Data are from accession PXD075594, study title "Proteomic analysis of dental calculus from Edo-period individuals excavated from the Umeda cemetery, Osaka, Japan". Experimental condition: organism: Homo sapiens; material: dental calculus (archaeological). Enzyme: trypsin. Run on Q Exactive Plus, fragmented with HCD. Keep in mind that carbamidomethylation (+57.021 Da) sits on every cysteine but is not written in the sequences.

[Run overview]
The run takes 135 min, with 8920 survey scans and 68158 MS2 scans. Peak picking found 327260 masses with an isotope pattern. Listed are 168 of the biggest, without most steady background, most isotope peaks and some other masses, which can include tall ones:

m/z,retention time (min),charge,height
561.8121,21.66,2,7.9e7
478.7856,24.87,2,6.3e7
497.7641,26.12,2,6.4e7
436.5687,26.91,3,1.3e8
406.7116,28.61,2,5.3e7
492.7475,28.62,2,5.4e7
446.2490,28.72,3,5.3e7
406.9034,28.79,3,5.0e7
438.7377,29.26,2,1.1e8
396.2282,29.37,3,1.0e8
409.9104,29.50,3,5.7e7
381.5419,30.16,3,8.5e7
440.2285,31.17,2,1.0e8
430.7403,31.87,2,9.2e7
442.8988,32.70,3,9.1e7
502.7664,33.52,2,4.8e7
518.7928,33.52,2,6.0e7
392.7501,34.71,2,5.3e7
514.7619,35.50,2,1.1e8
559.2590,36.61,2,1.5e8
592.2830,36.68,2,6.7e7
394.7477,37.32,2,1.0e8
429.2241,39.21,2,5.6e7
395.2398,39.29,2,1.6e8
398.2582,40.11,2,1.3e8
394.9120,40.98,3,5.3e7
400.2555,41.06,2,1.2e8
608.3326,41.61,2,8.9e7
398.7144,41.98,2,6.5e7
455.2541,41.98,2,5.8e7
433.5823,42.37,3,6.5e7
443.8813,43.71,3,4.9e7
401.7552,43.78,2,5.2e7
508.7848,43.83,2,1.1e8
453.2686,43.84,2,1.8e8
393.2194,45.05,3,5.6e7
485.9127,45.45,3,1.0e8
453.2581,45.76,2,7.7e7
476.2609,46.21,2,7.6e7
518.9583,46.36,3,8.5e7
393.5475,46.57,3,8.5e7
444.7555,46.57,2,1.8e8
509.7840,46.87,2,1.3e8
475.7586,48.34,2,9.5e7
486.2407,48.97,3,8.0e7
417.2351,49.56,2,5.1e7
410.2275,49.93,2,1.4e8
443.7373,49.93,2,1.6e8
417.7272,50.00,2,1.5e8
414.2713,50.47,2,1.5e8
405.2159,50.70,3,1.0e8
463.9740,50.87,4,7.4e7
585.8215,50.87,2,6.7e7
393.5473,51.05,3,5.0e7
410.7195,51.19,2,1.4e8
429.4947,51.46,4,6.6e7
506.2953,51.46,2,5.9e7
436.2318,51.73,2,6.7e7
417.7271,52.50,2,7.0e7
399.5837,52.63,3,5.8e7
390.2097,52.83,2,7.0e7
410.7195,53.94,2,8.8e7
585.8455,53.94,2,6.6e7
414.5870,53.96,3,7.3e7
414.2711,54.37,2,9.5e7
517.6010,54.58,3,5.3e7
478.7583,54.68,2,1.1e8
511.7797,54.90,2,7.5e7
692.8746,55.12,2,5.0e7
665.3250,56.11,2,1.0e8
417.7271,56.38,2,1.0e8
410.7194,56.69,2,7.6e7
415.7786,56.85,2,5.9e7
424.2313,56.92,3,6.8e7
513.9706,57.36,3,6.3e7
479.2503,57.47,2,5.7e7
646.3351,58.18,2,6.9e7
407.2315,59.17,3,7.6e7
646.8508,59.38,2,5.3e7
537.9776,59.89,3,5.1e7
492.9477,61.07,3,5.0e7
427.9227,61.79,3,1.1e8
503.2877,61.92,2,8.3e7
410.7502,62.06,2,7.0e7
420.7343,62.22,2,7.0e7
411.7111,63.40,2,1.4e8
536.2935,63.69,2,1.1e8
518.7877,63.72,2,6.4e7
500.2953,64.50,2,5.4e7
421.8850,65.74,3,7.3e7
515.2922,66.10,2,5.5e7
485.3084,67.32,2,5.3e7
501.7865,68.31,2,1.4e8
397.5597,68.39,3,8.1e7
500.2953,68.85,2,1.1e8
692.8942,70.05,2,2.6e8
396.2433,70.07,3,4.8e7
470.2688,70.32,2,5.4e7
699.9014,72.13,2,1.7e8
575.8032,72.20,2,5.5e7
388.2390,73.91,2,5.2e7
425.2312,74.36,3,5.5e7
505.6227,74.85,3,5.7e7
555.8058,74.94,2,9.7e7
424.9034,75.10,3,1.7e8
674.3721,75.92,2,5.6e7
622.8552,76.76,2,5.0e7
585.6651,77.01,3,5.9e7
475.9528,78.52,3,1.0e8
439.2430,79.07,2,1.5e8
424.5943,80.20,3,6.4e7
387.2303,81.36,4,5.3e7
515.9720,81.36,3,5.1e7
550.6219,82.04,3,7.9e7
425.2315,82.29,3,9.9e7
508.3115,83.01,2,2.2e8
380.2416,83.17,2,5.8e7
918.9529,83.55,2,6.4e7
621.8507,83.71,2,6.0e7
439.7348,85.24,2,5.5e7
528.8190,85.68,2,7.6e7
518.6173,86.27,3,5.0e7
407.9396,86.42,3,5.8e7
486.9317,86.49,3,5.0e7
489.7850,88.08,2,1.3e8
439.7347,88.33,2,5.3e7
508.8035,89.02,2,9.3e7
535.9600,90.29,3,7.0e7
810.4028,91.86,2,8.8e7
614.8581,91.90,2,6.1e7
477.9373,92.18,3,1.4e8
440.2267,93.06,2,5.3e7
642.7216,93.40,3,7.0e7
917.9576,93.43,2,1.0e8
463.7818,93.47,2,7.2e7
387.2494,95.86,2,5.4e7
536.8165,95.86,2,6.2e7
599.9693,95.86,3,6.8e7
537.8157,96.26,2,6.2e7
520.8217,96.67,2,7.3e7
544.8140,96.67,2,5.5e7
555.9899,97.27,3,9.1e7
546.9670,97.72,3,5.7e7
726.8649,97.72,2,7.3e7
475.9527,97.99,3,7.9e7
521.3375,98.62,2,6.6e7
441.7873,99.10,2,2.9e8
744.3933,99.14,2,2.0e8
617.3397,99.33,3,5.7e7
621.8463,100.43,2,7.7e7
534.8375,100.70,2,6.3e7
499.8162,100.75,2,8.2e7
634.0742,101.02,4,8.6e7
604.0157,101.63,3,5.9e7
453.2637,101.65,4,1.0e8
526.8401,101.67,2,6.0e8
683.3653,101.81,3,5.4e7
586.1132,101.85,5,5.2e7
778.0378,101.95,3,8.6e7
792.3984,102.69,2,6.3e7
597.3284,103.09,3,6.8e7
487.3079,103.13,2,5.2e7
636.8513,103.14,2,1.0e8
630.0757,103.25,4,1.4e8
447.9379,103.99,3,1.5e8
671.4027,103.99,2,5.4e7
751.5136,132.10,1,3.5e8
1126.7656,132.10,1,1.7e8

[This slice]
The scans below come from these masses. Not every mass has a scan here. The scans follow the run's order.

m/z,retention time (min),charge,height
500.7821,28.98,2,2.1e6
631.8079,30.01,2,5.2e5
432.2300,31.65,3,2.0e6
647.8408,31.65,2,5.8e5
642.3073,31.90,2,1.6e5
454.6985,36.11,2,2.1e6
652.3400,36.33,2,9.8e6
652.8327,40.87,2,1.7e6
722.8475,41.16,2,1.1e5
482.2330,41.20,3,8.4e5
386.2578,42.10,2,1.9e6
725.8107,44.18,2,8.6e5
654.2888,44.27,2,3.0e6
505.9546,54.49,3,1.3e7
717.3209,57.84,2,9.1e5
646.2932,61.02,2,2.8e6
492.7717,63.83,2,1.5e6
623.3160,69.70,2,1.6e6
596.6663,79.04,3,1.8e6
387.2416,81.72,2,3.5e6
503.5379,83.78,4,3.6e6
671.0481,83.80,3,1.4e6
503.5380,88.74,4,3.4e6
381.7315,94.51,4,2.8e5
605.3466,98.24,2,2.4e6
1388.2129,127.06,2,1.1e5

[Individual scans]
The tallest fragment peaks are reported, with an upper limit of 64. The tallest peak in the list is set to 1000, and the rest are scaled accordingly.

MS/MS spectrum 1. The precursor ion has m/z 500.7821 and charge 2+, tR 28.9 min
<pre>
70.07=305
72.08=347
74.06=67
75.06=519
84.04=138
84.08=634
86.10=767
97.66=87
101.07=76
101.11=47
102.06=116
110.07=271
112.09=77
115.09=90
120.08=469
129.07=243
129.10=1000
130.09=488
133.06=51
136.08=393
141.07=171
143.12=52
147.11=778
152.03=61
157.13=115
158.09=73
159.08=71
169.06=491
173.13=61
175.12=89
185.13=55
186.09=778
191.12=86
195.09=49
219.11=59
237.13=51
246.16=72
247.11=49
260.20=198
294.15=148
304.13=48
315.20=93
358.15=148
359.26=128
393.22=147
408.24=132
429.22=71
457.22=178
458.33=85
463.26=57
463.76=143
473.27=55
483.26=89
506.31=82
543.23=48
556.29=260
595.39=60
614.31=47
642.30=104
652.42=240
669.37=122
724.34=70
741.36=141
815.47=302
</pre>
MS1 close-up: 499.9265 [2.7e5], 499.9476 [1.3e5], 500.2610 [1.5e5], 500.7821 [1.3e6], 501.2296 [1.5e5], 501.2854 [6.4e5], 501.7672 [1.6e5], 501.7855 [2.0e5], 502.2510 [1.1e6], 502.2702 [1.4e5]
Sequence: GQYGHVVLK - 0.99
Ion assignments:
129.10 → y1-H2O+
147.11 → y1+
186.09 → b2+
86.10 → imm L/I
84.08 → imm K-NH3
169.06 → b2-NH3+
130.09 → y1-NH3+
136.08 → imm Y
72.08 → imm V
815.47 → y7+
110.07 → imm H
652.42 → y6+
260.20 → y2+
457.22 → int(YGHV)
294.15 → int(GHV)
358.15 → int(YGH)
393.22 → int(GHVV)
463.76 → y8-NH3++
741.36 → b7+
84.04 → imm Q-NH3
408.24 → y7++
359.26 → y3+
642.30 → b6+
458.33 → y4+
101.07 → imm Q
158.09 → a2+
724.34 → b7-NH3+
595.39 → y5+
237.13 → int(HV)
195.09 → int(GH)
543.23 → b5+
614.31 → a6+
101.11 → imm K

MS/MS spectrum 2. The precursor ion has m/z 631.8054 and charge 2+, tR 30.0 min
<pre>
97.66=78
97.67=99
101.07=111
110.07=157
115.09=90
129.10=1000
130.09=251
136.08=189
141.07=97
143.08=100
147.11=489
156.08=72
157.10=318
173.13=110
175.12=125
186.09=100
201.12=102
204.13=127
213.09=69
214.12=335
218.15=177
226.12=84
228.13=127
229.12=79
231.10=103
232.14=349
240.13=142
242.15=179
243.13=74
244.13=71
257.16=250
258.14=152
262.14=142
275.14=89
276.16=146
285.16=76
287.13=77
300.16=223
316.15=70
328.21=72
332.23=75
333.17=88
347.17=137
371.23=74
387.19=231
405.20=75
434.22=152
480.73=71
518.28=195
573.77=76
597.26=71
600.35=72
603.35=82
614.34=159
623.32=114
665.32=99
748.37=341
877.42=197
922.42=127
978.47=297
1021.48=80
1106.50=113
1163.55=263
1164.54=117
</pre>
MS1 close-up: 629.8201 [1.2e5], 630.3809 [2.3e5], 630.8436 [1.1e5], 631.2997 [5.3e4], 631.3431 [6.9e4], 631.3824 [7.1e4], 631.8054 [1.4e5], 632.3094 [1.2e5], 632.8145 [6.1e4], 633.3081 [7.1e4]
Sequence: no confident match

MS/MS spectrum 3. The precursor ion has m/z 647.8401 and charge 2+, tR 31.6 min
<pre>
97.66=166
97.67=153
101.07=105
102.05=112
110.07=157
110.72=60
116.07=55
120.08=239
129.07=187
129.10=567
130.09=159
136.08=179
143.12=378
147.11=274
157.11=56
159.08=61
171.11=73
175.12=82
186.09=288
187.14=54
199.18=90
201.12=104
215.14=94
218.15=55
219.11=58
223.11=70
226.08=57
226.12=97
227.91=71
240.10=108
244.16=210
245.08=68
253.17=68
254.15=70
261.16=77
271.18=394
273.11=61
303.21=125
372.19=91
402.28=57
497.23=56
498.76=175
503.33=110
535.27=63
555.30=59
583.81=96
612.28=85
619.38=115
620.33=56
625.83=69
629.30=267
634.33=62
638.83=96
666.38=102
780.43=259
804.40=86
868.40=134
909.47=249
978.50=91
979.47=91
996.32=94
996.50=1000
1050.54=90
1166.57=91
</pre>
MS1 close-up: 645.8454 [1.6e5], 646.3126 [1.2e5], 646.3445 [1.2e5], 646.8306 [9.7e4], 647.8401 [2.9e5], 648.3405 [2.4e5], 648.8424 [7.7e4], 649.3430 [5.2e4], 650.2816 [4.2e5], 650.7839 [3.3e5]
Sequence: GAGISENYTVRK - 0.99
Ion assignments:
996.50 → y8+
129.10 → y1-H2O+
143.12 → int(GI-CO)
186.09 → b3+
147.11 → y1+
780.43 → y6+
909.47 → y7+
129.07 → b2+
136.08 → imm Y
498.76 → y8++
130.09 → y1-NH3+
303.21 → y2+
102.05 → imm E
503.33 → y4+
101.07 → a2+
201.12 → int(IS)
666.38 → y5+
583.81 → y10++
638.83 → p-H2O++
979.47 → y8-NH3+
978.50 → y8-H2O+
171.11 → int(GI)
555.30 → y9++
402.28 → y3+
497.23 → b6-H2O+

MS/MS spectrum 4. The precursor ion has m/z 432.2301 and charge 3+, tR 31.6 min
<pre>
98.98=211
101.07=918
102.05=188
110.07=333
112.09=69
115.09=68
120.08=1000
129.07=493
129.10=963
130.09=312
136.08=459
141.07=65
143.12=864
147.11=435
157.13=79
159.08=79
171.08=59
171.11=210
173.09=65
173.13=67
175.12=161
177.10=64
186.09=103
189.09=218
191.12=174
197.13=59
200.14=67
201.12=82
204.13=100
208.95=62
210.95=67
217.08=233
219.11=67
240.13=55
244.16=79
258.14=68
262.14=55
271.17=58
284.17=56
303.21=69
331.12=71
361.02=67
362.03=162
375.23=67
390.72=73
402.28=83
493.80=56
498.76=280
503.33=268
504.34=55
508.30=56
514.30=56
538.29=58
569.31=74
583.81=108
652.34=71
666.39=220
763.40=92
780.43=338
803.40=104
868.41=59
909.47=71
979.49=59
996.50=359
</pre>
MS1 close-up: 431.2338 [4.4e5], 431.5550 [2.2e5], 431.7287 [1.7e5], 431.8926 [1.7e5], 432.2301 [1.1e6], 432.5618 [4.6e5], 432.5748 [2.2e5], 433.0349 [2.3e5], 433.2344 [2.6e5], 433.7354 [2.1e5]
The same neutral mass as scan 3, in a different charge state and at about the same time. Shared peaks include that scan's y3+, y4+, y5+, y6+, y7+, y8+, y8++ and y10++.
Sequence: GAGISENYTVRK - 0.99
Ion assignments:
129.10 → y1-H2O+
101.07 → a2+
143.12 → int(GI-CO)
129.07 → b2+
136.08 → imm Y
147.11 → y1+
996.50 → y8+
780.43 → y6+
130.09 → y1-NH3+
498.76 → y8++
503.33 → y4+
217.08 → int(SE)
666.39 → y5+
189.09 → int(SE-CO)
171.11 → int(GI)
102.05 → imm E
583.81 → y10++
186.09 → b3+
763.40 → y6-NH3+
402.28 → y3+
201.12 → int(IS)
390.72 → y6++
909.47 → y7+
331.12 → int(SEN)
303.21 → y2+
112.09 → imm R-NH3
258.14 → int(GIS)
173.13 → int(IS-CO)
979.49 → y8-NH3+
240.13 → int(GIS-H2O)

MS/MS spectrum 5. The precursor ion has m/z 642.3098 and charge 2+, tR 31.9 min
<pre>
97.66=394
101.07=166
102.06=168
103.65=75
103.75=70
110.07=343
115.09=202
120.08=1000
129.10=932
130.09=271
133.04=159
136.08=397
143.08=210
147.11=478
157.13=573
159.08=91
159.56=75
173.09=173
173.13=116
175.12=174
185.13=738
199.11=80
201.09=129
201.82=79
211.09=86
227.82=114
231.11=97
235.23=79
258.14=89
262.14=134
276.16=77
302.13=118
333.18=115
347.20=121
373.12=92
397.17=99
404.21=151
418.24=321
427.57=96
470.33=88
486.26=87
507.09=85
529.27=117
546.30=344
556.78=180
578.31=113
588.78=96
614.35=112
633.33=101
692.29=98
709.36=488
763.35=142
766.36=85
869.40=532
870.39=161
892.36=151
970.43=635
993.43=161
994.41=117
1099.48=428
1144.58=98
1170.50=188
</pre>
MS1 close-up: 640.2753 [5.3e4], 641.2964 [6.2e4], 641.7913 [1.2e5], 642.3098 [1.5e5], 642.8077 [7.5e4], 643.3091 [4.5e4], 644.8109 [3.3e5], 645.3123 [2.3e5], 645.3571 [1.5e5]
Sequence: LAETCYQAATR - 0.90
Ion assignments:
185.13 → b2+
970.43 → y8+
157.13 → a2+
869.40 → y7+
709.36 → y6+
1099.48 → y9+
136.08 → imm Y
546.30 → y5+
418.24 → y4+
1170.50 → y10+
175.12 → y1+
102.06 → imm E
101.07 → imm Q
133.04 → imm C(cam)
347.20 → y3+
302.13 → int(AET)
529.27 → y5-NH3+
276.16 → y2+

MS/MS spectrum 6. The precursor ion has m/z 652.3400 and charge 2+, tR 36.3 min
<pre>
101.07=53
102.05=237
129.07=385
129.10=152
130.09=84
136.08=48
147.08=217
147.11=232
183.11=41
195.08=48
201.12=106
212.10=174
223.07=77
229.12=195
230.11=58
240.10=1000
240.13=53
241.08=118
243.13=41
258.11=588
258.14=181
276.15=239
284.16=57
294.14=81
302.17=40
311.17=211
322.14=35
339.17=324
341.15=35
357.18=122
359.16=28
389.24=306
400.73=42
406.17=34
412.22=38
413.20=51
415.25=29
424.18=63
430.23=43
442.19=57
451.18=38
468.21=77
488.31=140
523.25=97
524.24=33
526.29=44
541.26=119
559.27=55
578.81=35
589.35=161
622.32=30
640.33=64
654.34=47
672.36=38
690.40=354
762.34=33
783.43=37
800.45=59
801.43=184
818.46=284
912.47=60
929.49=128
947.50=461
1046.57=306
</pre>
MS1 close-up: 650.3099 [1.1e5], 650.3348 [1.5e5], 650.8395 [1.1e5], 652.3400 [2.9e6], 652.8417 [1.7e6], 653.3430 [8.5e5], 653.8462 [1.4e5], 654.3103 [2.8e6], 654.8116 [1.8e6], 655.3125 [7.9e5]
Sequence: EQVEQTTVIEK - 0.99
Ion assignments:
240.10 → b2-H2O+
258.11 → b2+
947.50 → y8+
690.40 → y6+
339.17 → b3-H2O+
389.24 → y3+
1046.57 → y9+
818.46 → y7+
276.15 → y2+
102.05 → a1+
147.11 → y1+
229.12 → int(VE)
801.43 → y7-NH3+
258.14 → y2-H2O+
589.35 → y5+
129.10 → y1-H2O+
488.31 → y4+
929.49 → y8-H2O+
357.18 → b3+
241.08 → b2-NH3+
201.12 → int(TV)
130.09 → y1-NH3+
468.21 → b4-H2O+
800.45 → y7-H2O+
230.11 → a2+
284.16 → int(TTV-H2O)
101.07 → imm Q
430.23 → int(QTTV)
400.73 → y7-H2O++
183.11 → int(TV-H2O)
243.13 → int(IE)
302.17 → int(TTV)
341.15 → int(EQT-H2O)
578.81 → y10-H2O++
415.25 → int(TTVI)
359.16 → int(EQT)

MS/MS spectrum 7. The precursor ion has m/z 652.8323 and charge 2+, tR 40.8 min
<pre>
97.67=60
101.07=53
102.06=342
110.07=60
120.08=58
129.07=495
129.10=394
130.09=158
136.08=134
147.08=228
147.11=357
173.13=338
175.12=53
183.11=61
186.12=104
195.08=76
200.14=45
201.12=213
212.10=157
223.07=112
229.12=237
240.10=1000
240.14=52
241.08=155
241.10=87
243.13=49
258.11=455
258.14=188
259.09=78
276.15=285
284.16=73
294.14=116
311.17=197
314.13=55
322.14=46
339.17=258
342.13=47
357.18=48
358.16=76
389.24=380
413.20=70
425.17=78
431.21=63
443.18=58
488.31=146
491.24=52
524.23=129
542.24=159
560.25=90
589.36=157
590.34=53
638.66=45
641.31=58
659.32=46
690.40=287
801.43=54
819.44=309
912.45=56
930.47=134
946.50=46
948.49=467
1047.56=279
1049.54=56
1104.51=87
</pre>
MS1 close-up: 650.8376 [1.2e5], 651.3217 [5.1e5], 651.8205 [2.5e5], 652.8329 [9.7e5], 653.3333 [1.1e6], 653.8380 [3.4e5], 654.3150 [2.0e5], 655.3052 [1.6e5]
Compared with scan 6, the neutral mass is about 0.98 Da heavier. Recurring here: scan 6's b2+, b3+, y1+, y2+, y3+, y4+, y5+ and y6+. Shifted by that mass: scan 6's y7+ to 819.44, y8+ to 948.49, y9+ to 1047.56.
Sequence: EQVEQ[+0.9840]TTVIEK - 0.99
Ion assignments:
240.10 → b2-H2O+
948.49 → y8+
258.11 → b2+
129.10 → y1-H2O+
389.24 → y3+
147.11 → y1+
102.06 → a1+
173.13 → int(TV-CO)
819.44 → y7+
690.40 → y6+
276.15 → y2+
1047.56 → y9+
339.17 → b3-H2O+
229.12 → int(VE)
201.12 → int(TV)
258.14 → y2-H2O+
130.09 → y1-NH3+
589.36 → y5+
241.08 → b2-NH3+
488.31 → y4+
930.47 → y8-H2O+
358.16 → int(VEQ[+0.9840])
431.21 → int(Q[+0.9840]TTV)
183.11 → int(TV-H2O)
801.43 → y7-H2O+
101.07 → imm Q
243.13 → int(IE)
357.18 → b3+

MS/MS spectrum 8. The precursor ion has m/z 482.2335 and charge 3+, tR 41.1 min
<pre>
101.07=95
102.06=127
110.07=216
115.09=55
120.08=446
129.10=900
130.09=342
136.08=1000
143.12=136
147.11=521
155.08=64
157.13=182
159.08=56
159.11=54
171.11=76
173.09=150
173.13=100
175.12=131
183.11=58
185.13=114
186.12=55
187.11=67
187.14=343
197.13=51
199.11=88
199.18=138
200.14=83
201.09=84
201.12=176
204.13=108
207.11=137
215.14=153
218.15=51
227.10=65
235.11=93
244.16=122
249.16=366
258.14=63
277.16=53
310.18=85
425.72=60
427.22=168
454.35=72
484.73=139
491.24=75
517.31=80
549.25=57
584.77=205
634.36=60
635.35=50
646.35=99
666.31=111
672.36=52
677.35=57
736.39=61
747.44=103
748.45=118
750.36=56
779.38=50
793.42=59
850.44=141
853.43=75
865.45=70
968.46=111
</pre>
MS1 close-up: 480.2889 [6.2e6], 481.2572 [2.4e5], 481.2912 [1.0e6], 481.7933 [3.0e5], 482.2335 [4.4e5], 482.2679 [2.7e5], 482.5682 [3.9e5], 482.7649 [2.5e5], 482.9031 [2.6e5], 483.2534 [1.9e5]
Sequence: LYAEDGRVACYK - 0.95
Ion assignments:
136.08 → imm Y
129.10 → y1-H2O+
147.11 → y1+
249.16 → a2+
130.09 → y1-NH3+
584.77 → y10++
427.22 → y7++
484.73 → y8++
102.06 → imm E
968.46 → y8+
666.31 → y11++
310.18 → y2+
853.43 → y7+
549.25 → y9++
277.16 → b2+
779.38 → y6-NH3+

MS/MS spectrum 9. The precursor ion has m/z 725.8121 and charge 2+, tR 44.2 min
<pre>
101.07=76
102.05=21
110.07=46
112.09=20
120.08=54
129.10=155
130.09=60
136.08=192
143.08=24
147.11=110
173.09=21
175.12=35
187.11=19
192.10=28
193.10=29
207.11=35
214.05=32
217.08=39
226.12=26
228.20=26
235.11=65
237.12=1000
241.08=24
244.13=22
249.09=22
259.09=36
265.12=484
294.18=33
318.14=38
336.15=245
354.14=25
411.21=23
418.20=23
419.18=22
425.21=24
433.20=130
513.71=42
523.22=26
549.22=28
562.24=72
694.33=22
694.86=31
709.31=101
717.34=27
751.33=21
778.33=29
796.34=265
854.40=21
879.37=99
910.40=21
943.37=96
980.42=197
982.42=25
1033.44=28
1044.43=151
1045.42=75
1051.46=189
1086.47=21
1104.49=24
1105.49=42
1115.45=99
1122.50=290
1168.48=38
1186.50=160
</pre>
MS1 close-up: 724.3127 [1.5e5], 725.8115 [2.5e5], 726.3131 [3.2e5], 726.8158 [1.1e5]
Sequence: TYAATM[+15.9949]SFQ[+0.9840]REE - 0.99
Ion assignments:
237.12 → a2+
265.12 → b2+
1122.50 → y10-CH4SO+
796.34 → y6+
336.15 → b3+
980.42 → y8-CH4SO+
136.08 → imm Y
1051.46 → y9-CH4SO+
1186.50 → y10+
1044.43 → y8+
433.20 → y3+
709.31 → y5+
879.37 → y7-CH4SO+
1115.45 → y9+
943.37 → y7+
562.24 → y4+
235.11 → int(YA)
120.08 → imm F
513.71 → y8-H2O++
318.14 → b3-H2O+
1168.48 → y10-H2O+
259.09 → y2-H2O+
207.11 → int(YA-CO)
778.33 → y6-H2O+
549.22 → y9-H2O++
226.12 → int(AAT-H2O)
143.08 → int(AA)
244.13 → int(AAT)
249.09 → int(TM[+15.9949])
173.09 → int(AT)
102.05 → imm E
112.09 → imm R-NH3

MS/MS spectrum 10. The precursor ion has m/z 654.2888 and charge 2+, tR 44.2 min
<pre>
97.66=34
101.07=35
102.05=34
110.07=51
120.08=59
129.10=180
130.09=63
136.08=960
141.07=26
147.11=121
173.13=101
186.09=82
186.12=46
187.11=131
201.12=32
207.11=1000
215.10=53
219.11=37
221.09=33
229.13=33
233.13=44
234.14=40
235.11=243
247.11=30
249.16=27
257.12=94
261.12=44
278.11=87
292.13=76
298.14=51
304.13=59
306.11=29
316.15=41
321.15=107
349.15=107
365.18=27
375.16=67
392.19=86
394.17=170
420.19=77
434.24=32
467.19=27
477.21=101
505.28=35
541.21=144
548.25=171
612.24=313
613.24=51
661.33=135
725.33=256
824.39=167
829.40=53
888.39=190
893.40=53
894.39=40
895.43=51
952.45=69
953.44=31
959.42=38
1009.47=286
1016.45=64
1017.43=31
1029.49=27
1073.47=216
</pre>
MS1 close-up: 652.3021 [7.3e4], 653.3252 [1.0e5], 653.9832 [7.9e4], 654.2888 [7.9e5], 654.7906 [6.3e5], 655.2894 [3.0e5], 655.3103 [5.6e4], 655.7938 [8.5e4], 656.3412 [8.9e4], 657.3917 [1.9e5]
Sequence: AYGGAYLAM[+15.9949]CSK - 0.99
Ion assignments:
207.11 → a2+
136.08 → imm Y
612.24 → y5+
1009.47 → y10-CH4SO+
725.33 → y6+
235.11 → b2+
1073.47 → y10+
888.39 → y7+
129.10 → y1-H2O+
548.25 → y5-CH4SO+
394.17 → y3+
824.39 → y7-CH4SO+
541.21 → y4+
661.33 → y6-CH4SO+
147.11 → y1+
321.15 → a4+
349.15 → b4+
477.21 → y4-CH4SO+
278.11 → int(YGG)
392.19 → a5+
186.09 → int(GGA)
420.19 → b5+
292.13 → b3+
952.45 → y9-CH4SO+
1016.45 → y9+
130.09 → y1-NH3+
895.43 → y8-CH4SO+
234.14 → y2+
959.42 → y8+
221.09 → int(YG)

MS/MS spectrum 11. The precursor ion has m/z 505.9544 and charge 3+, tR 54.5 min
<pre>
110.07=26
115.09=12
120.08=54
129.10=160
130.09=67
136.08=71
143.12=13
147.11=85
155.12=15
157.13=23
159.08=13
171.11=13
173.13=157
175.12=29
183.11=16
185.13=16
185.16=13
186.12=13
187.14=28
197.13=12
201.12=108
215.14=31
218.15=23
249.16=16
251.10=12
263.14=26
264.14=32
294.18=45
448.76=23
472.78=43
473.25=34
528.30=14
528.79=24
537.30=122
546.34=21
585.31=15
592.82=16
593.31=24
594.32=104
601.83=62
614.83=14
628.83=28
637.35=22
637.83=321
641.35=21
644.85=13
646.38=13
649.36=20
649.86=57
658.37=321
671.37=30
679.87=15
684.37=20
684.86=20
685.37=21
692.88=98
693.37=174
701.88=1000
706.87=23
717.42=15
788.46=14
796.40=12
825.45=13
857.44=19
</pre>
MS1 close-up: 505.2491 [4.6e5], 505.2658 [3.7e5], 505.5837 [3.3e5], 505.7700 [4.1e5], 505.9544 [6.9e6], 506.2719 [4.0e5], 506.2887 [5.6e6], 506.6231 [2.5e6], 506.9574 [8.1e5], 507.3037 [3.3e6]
Sequence: ISLEERLERTAAK - 0.99
Ion assignments:
701.88 → y12++
658.37 → y11++
693.37 → y12-NH3++
129.10 → y1-H2O+
173.13 → a2+
537.30 → y9++
201.12 → b2+
692.88 → y12-H2O++
147.11 → y1+
130.09 → y1-NH3+
601.83 → y10++
649.86 → b11++
472.78 → y8++
593.31 → y10-NH3++
528.79 → y9-NH3++
218.15 → y2+
641.35 → b11-NH3++
685.37 → b12++
649.36 → y11-H2O++
592.82 → y10-H2O++
183.11 → b2-H2O+
528.30 → y9-H2O++
788.46 → y7+

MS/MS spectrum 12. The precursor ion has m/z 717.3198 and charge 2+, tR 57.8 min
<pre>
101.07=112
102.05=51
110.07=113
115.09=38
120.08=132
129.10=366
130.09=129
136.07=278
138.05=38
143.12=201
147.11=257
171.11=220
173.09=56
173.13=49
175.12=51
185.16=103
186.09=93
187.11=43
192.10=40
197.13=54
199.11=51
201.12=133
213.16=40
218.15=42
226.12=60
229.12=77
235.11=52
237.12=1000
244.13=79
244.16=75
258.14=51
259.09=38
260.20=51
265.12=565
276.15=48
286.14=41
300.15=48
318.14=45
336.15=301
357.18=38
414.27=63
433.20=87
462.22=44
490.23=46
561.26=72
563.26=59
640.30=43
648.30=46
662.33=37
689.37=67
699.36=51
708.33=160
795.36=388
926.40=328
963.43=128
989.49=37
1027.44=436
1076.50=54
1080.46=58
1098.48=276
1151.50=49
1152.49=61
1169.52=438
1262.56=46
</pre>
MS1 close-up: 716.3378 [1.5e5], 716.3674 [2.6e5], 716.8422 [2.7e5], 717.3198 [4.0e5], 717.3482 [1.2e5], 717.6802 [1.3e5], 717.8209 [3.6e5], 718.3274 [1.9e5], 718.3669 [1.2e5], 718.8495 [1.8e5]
Against scan 9, this peptide measures about 16.98 Da lighter. Shared peaks include that scan's b2+, b3+ and y3+. Moved by the same mass: scan 9's y7+ to 926.40, y8+ to 1027.44, y9+ to 1098.48, y10+ to 1169.52.
Sequence: TYAATMSFQREE - 0.99
Ion assignments:
237.12 → a2+
265.12 → b2+
1169.52 → y10+
1027.44 → y8+
795.36 → y6+
926.40 → y7+
336.15 → b3+
136.07 → imm Y
1098.48 → y9+
708.33 → y5+
120.08 → imm F
101.07 → imm Q
433.20 → y3+
244.13 → int(AAT)
561.26 → y4+
1152.49 → y10-NH3+
226.12 → int(AAT-H2O)
173.09 → int(AT)
235.11 → int(YA)
102.05 → imm E
1151.50 → y10-H2O+
490.23 → b5-H2O+
318.14 → b3-H2O+
259.09 → y2-H2O+

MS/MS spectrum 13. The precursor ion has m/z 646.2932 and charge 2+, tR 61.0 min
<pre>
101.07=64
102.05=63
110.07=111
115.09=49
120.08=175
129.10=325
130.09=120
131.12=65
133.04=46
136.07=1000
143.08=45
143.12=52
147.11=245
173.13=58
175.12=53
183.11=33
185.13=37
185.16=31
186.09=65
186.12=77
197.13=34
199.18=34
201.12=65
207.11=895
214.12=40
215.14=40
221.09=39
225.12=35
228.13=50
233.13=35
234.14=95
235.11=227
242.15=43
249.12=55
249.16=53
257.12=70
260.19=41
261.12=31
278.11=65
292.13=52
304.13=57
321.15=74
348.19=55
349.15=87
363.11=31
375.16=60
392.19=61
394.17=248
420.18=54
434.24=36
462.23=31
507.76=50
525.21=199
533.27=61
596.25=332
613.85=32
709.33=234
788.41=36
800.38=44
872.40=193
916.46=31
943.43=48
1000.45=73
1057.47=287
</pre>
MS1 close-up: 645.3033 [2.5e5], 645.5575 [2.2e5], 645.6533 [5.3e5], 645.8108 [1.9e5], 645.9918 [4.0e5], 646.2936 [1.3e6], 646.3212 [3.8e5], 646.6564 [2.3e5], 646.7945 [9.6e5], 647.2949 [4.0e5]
Against scan 10, this peptide measures about 15.99 Da lighter. Recurring here: that scan's b2+, b3+, b4+, b5+, y1+, y2+ and y3+. Shifted by that mass: that scan's y4+ to 525.21, y5+ to 596.25, y6+ to 709.33, y7+ to 872.40, y8+ to 943.43.
Sequence: AYGGAYLAMCSK - 0.99
Ion assignments:
136.07 → imm Y
207.11 → a2+
596.25 → y5+
129.10 → y1-H2O+
1057.47 → y10+
394.17 → y3+
147.11 → y1+
709.33 → y6+
235.11 → b2+
525.21 → y4+
872.40 → y7+
130.09 → y1-NH3+
234.14 → y2+
349.15 → b4+
321.15 → a4+
1000.45 → y9+
186.09 → int(GGA)
278.11 → int(YGG)
392.19 → a5+
348.19 → int(AYL)
420.18 → b5+
292.13 → b3+
943.43 → y8+
133.04 → imm C(cam)
221.09 → int(YG)
185.13 → int(LA)
363.11 → int(AMC)

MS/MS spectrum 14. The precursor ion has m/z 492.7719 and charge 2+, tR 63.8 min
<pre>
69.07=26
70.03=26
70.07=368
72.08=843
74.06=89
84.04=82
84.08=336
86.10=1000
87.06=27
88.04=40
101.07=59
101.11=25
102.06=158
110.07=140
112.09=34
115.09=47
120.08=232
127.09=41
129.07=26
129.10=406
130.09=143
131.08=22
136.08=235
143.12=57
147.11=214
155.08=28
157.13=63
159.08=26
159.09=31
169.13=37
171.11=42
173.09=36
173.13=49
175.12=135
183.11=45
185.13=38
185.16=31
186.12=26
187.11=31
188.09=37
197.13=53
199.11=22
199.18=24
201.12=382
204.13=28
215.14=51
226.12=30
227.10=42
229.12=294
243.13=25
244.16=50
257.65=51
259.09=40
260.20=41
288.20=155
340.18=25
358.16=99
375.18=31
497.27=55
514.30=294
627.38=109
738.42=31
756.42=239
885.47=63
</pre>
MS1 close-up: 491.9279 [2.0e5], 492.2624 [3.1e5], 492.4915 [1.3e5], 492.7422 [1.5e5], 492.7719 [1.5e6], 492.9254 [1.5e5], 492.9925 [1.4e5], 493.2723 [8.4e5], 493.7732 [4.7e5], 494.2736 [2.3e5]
Sequence: VEELPELR - 0.90
Ion assignments:
86.10 → imm L/I
72.08 → imm V
201.12 → a2+
70.07 → imm P
229.12 → b2+
514.30 → y4+
756.42 → y6+
102.06 → imm E
288.20 → y2+
175.12 → y1+
627.38 → y5+
358.16 → b3+
84.04 → imm E-H2O
885.47 → y7+
497.27 → y4-NH3+
215.14 → int(EL-CO)
257.65 → y4++
227.10 → int(PE)
259.09 → int(EE)
112.09 → imm R-NH3
738.42 → y6-H2O+
243.13 → int(EL)
340.18 → int(ELP)
199.11 → int(PE-CO)

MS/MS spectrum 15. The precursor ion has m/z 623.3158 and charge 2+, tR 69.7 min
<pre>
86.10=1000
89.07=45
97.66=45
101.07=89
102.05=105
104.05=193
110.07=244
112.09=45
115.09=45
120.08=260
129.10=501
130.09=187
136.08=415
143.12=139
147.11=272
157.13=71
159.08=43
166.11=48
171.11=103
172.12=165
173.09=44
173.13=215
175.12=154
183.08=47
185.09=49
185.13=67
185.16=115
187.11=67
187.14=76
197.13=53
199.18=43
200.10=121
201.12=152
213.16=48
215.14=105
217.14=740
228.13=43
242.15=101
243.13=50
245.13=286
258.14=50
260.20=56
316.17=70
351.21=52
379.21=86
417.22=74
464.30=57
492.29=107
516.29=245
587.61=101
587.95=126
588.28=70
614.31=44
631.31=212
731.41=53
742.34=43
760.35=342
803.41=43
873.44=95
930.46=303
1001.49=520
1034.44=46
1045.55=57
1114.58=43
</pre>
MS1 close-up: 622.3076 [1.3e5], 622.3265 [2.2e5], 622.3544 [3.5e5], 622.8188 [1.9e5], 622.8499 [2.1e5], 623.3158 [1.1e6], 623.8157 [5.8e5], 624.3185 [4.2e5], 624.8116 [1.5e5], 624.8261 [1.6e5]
Sequence: MLAGLEDVNAGR - 0.99
Ion assignments:
86.10 → imm L/I
217.14 → a2+
1001.49 → y10+
760.35 → y7+
930.46 → y9+
245.13 → b2+
516.29 → y5+
631.31 → y6+
104.05 → imm M
175.12 → y1+
143.12 → int(GL-CO)
102.05 → imm E
171.11 → int(GL)
242.15 → int(LAG)
873.44 → y8+
417.22 → y4+
157.13 → int(LA-CO)
316.17 → b3+
185.13 → int(LA)
112.09 → imm R-NH3
614.31 → p-H2O++
1114.58 → y11+
742.34 → y7-H2O+

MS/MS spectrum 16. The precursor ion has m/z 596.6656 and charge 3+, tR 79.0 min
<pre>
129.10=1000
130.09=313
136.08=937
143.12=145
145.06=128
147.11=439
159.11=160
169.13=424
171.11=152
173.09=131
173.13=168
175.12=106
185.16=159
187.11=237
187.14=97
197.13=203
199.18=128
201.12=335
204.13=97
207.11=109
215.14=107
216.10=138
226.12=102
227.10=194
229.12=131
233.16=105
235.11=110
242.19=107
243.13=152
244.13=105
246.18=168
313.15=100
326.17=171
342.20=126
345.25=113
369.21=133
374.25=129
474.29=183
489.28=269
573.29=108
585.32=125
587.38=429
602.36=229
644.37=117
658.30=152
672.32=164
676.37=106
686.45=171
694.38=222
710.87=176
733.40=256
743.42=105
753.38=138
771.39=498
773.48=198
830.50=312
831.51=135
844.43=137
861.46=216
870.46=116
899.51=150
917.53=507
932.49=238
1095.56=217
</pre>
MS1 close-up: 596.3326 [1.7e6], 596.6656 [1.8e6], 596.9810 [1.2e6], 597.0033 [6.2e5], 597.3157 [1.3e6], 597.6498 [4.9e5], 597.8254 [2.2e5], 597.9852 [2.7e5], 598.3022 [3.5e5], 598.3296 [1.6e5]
Sequence: IKEEDGVVSGSVIEVVK picked at isotope +1 - 0.99
Ion assignments:
129.10 → y1-H2O+
917.53 → y9+
771.39 → b7+
147.11 → y1+
587.38 → y5+
130.09 → y1-NH3+
830.50 → y8+
773.48 → y7+
474.29 → y4+
686.45 → y6+
173.13 → y3++
246.18 → y2+
672.32 → b6+
899.51 → y9-H2O+
753.38 → b7-H2O+
342.20 → int(VIE)
644.37 → y13++
870.46 → b8+
345.25 → y3+
242.19 → b2+
244.13 → int(VSG)
226.12 → int(VSG-H2O)

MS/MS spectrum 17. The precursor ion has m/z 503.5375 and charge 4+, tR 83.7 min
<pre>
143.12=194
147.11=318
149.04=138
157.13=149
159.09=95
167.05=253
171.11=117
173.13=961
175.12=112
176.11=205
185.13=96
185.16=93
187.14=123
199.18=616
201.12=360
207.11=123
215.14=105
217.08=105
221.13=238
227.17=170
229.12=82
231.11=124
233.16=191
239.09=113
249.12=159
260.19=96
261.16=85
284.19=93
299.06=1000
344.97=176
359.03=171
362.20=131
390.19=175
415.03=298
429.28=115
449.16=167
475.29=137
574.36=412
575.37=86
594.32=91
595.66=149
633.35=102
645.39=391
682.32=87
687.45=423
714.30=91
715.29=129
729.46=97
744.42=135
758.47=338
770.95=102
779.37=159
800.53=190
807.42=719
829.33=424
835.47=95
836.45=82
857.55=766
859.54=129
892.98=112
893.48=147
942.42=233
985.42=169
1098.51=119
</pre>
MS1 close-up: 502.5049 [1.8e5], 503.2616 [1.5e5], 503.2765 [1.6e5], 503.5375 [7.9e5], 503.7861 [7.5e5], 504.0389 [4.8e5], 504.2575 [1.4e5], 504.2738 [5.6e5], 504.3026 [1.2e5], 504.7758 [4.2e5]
Sequence: ILDEGRAGENVGLLLRGTK - 0.99
Ion assignments:
857.55 → y8+
199.18 → a2+
687.45 → y6+
574.36 → y5+
147.11 → y1+
800.53 → y7+
227.17 → b2+
595.66 → y17+++
893.48 → y17++ M+1
429.28 → y8++
892.98 → y17++
770.95 → y15++
633.35 → y18+++
835.47 → y16++
284.19 → int(GLL)
Probable co-eluting peptide: FTIAVINTK/2 at m/z 503.80, with b2+ 249.12, b3+ 362.20, y4+ 475.29, b6+ 645.39, y7+ 758.47

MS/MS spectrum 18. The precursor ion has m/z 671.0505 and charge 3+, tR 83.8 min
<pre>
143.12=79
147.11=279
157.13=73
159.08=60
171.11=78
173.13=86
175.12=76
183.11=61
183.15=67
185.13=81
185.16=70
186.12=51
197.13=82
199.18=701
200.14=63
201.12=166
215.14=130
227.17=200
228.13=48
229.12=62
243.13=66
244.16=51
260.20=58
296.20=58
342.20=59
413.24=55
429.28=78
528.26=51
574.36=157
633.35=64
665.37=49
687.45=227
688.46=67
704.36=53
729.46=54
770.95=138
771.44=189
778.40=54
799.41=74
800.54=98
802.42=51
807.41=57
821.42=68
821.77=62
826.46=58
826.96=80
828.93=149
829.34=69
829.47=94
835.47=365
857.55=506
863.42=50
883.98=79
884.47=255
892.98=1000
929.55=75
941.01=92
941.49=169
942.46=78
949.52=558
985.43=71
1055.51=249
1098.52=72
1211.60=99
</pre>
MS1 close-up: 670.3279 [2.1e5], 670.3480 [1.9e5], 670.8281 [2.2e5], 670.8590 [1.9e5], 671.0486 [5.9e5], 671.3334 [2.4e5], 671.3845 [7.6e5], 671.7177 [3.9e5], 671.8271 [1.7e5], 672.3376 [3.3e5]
The same neutral mass as scan 17, in a different charge state and at about the same time. Recurring here: scan 17's y5+, y6+, y8+, y8++, y15++, y16++, y17++ and y18+++.
Sequence: ILDEGRAGENVGLLLRGTK - 0.99
Ion assignments:
892.98 → y17++
199.18 → a2+
949.52 → y18++
857.55 → y8+
835.47 → y16++
147.11 → y1+
884.47 → y17-NH3++
1055.51 → b10+
687.45 → y6+
227.17 → b2+
201.12 → int(LD-CO)
574.36 → y5+
770.95 → y15++
1211.60 → b12+
941.01 → y18-NH3++
826.96 → y16-H2O++ M+1
143.12 → int(GL-CO)
883.98 → y17-H2O++
171.11 → int(GL)
429.28 → y8++
633.35 → y18+++
229.12 → int(LD)
159.08 → int(GT)
342.20 → b3+
826.46 → y16-H2O++
528.26 → b5+
665.37 → p-NH3+++

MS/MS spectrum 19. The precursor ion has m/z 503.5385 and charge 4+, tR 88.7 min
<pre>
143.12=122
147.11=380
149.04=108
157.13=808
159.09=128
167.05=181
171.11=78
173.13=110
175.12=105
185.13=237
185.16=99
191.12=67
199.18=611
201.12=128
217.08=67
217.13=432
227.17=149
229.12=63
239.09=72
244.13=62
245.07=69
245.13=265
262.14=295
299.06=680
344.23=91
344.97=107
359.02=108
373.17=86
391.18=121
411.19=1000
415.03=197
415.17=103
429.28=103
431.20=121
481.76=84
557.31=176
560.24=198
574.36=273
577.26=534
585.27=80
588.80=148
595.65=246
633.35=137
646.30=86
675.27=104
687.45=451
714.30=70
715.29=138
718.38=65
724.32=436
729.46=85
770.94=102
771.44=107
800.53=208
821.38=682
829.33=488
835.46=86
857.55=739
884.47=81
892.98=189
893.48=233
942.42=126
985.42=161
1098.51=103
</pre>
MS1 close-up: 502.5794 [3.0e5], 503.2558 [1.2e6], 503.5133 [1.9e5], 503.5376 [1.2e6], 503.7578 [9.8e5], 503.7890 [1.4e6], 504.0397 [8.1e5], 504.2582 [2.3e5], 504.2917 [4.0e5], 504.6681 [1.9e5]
The same precursor as scan 17, but 5 min later. Shared peaks include that scan's y7+, y8+, y8++, y15++, y16++, y17++, y17+++ and y18+++.
Sequence: ILDEGRAGENVGLLLRGTK - 0.99
Ion assignments:
857.55 → y8+
199.18 → a2+
687.45 → y6+
147.11 → y1+
574.36 → y5+
595.65 → y17+++
893.48 → y17++ M+1
800.53 → y7+
892.98 → y17++
557.31 → y16+++
227.17 → b2+
633.35 → y18+++
771.44 → y15++ M+1
429.28 → y8++
770.94 → y15++
344.23 → y6++
835.46 → y16++
884.47 → y17-NH3++

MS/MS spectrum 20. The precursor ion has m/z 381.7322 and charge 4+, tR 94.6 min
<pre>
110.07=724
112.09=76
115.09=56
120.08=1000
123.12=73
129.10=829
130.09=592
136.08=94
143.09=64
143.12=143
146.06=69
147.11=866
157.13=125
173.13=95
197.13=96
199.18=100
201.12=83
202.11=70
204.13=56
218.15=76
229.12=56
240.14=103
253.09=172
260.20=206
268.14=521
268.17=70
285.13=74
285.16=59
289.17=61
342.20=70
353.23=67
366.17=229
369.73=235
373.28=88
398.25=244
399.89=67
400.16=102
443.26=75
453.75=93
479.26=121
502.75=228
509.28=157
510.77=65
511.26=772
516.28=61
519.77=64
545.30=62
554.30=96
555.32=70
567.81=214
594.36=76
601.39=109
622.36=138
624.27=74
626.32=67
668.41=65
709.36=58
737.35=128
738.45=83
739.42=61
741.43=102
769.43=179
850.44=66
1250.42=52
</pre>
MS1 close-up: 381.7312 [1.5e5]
Sequence: QRLQLFHDLLIK - 0.99
Ion assignments:
120.08 → imm F
147.11 → y1+
129.10 → y1-H2O+
511.26 → b8-NH3++
110.07 → imm H
130.09 → y1-NH3+
268.14 → b2-NH3+
398.25 → b3+
369.73 → y6++
366.17 → int(HDL)
567.81 → b9-NH3++
260.20 → y2+
769.43 → b6-NH3+
253.09 → int(HD)
509.28 → b4-NH3+
622.36 → b5-NH3+
479.26 → int(HDLL)
601.39 → y5+
400.16 → int(FHD)
453.75 → b7-NH3++
373.28 → y3+
738.45 → y6+
201.12 → int(DL-CO)
112.09 → imm R-NH3
443.26 → y7++
285.13 → int(FH)
555.32 → y9-NH3++
342.20 → int(DLL)
510.77 → b8-H2O++
519.77 → b8++
285.16 → b2+
229.12 → int(DL)

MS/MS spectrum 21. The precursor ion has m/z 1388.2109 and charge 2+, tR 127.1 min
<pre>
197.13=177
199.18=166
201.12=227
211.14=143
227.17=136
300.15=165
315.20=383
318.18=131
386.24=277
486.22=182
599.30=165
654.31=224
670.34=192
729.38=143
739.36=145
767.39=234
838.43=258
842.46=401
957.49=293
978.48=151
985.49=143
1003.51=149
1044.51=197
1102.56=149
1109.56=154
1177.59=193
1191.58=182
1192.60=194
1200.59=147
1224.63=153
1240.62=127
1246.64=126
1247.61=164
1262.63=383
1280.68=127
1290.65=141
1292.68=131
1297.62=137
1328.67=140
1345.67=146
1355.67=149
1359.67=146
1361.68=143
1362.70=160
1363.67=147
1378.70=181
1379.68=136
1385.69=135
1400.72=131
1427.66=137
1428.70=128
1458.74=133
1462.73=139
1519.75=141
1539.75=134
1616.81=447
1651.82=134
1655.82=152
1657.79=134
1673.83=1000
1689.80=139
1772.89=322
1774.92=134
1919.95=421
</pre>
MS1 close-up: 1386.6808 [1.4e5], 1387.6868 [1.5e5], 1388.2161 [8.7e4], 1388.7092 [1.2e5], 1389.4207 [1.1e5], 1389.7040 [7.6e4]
Sequence: AGLEDLASVFVGPSAVAFSN[+0.9840]EDVIAPAK - 0.98
Ion assignments:
1673.83 → y17+
1616.81 → y16+
1919.95 → y19+
842.46 → y8+
315.20 → y3+
1262.63 → y12+
1772.89 → y18+
957.49 → y9+
386.24 → y4+
838.43 → b9-H2O+
201.12 → y2-NH3+
1044.51 → y10+
670.34 → b7+
1191.58 → y11+
486.22 → b5+
599.30 → b6+
300.15 → int(GLE)
1655.82 → y17-H2O+
1102.56 → b11+
1003.51 → b10+
739.36 → b8-H2O+
1361.68 → y13+
985.49 → b10-H2O+
1519.75 → y15+
1379.68 → p-NH3++
318.18 → int(VAF)

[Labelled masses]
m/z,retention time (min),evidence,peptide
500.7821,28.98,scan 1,GQYGHVVLK
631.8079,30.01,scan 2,unknown
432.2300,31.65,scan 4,GAGISENYTVRK
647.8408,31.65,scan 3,GAGISENYTVRK
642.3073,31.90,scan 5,LAETCYQAATR
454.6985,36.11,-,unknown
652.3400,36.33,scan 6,EQVEQTTVIEK
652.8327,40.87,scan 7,EQVEQ[+0.9840]TTVIEK
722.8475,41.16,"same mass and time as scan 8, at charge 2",LYAEDGRVACYK
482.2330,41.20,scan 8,LYAEDGRVACYK
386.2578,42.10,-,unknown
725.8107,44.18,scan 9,TYAATM[+15.9949]SFQ[+0.9840]REE
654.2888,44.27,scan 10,AYGGAYLAM[+15.9949]CSK
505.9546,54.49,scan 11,ISLEERLERTAAK
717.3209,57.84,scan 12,TYAATMSFQREE
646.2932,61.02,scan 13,AYGGAYLAMCSK
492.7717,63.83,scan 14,VEELPELR
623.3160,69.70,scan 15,MLAGLEDVNAGR
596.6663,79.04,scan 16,IKEEDGVVSGSVIEVVK picked at isotope +1
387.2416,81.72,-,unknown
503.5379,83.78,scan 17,ILDEGRAGENVGLLLRGTK
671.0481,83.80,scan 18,ILDEGRAGENVGLLLRGTK
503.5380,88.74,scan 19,ILDEGRAGENVGLLLRGTK
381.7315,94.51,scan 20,QRLQLFHDLLIK
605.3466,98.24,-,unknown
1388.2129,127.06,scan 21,AGLEDLASVFVGPSAVAFSN[+0.9840]EDVIAPAK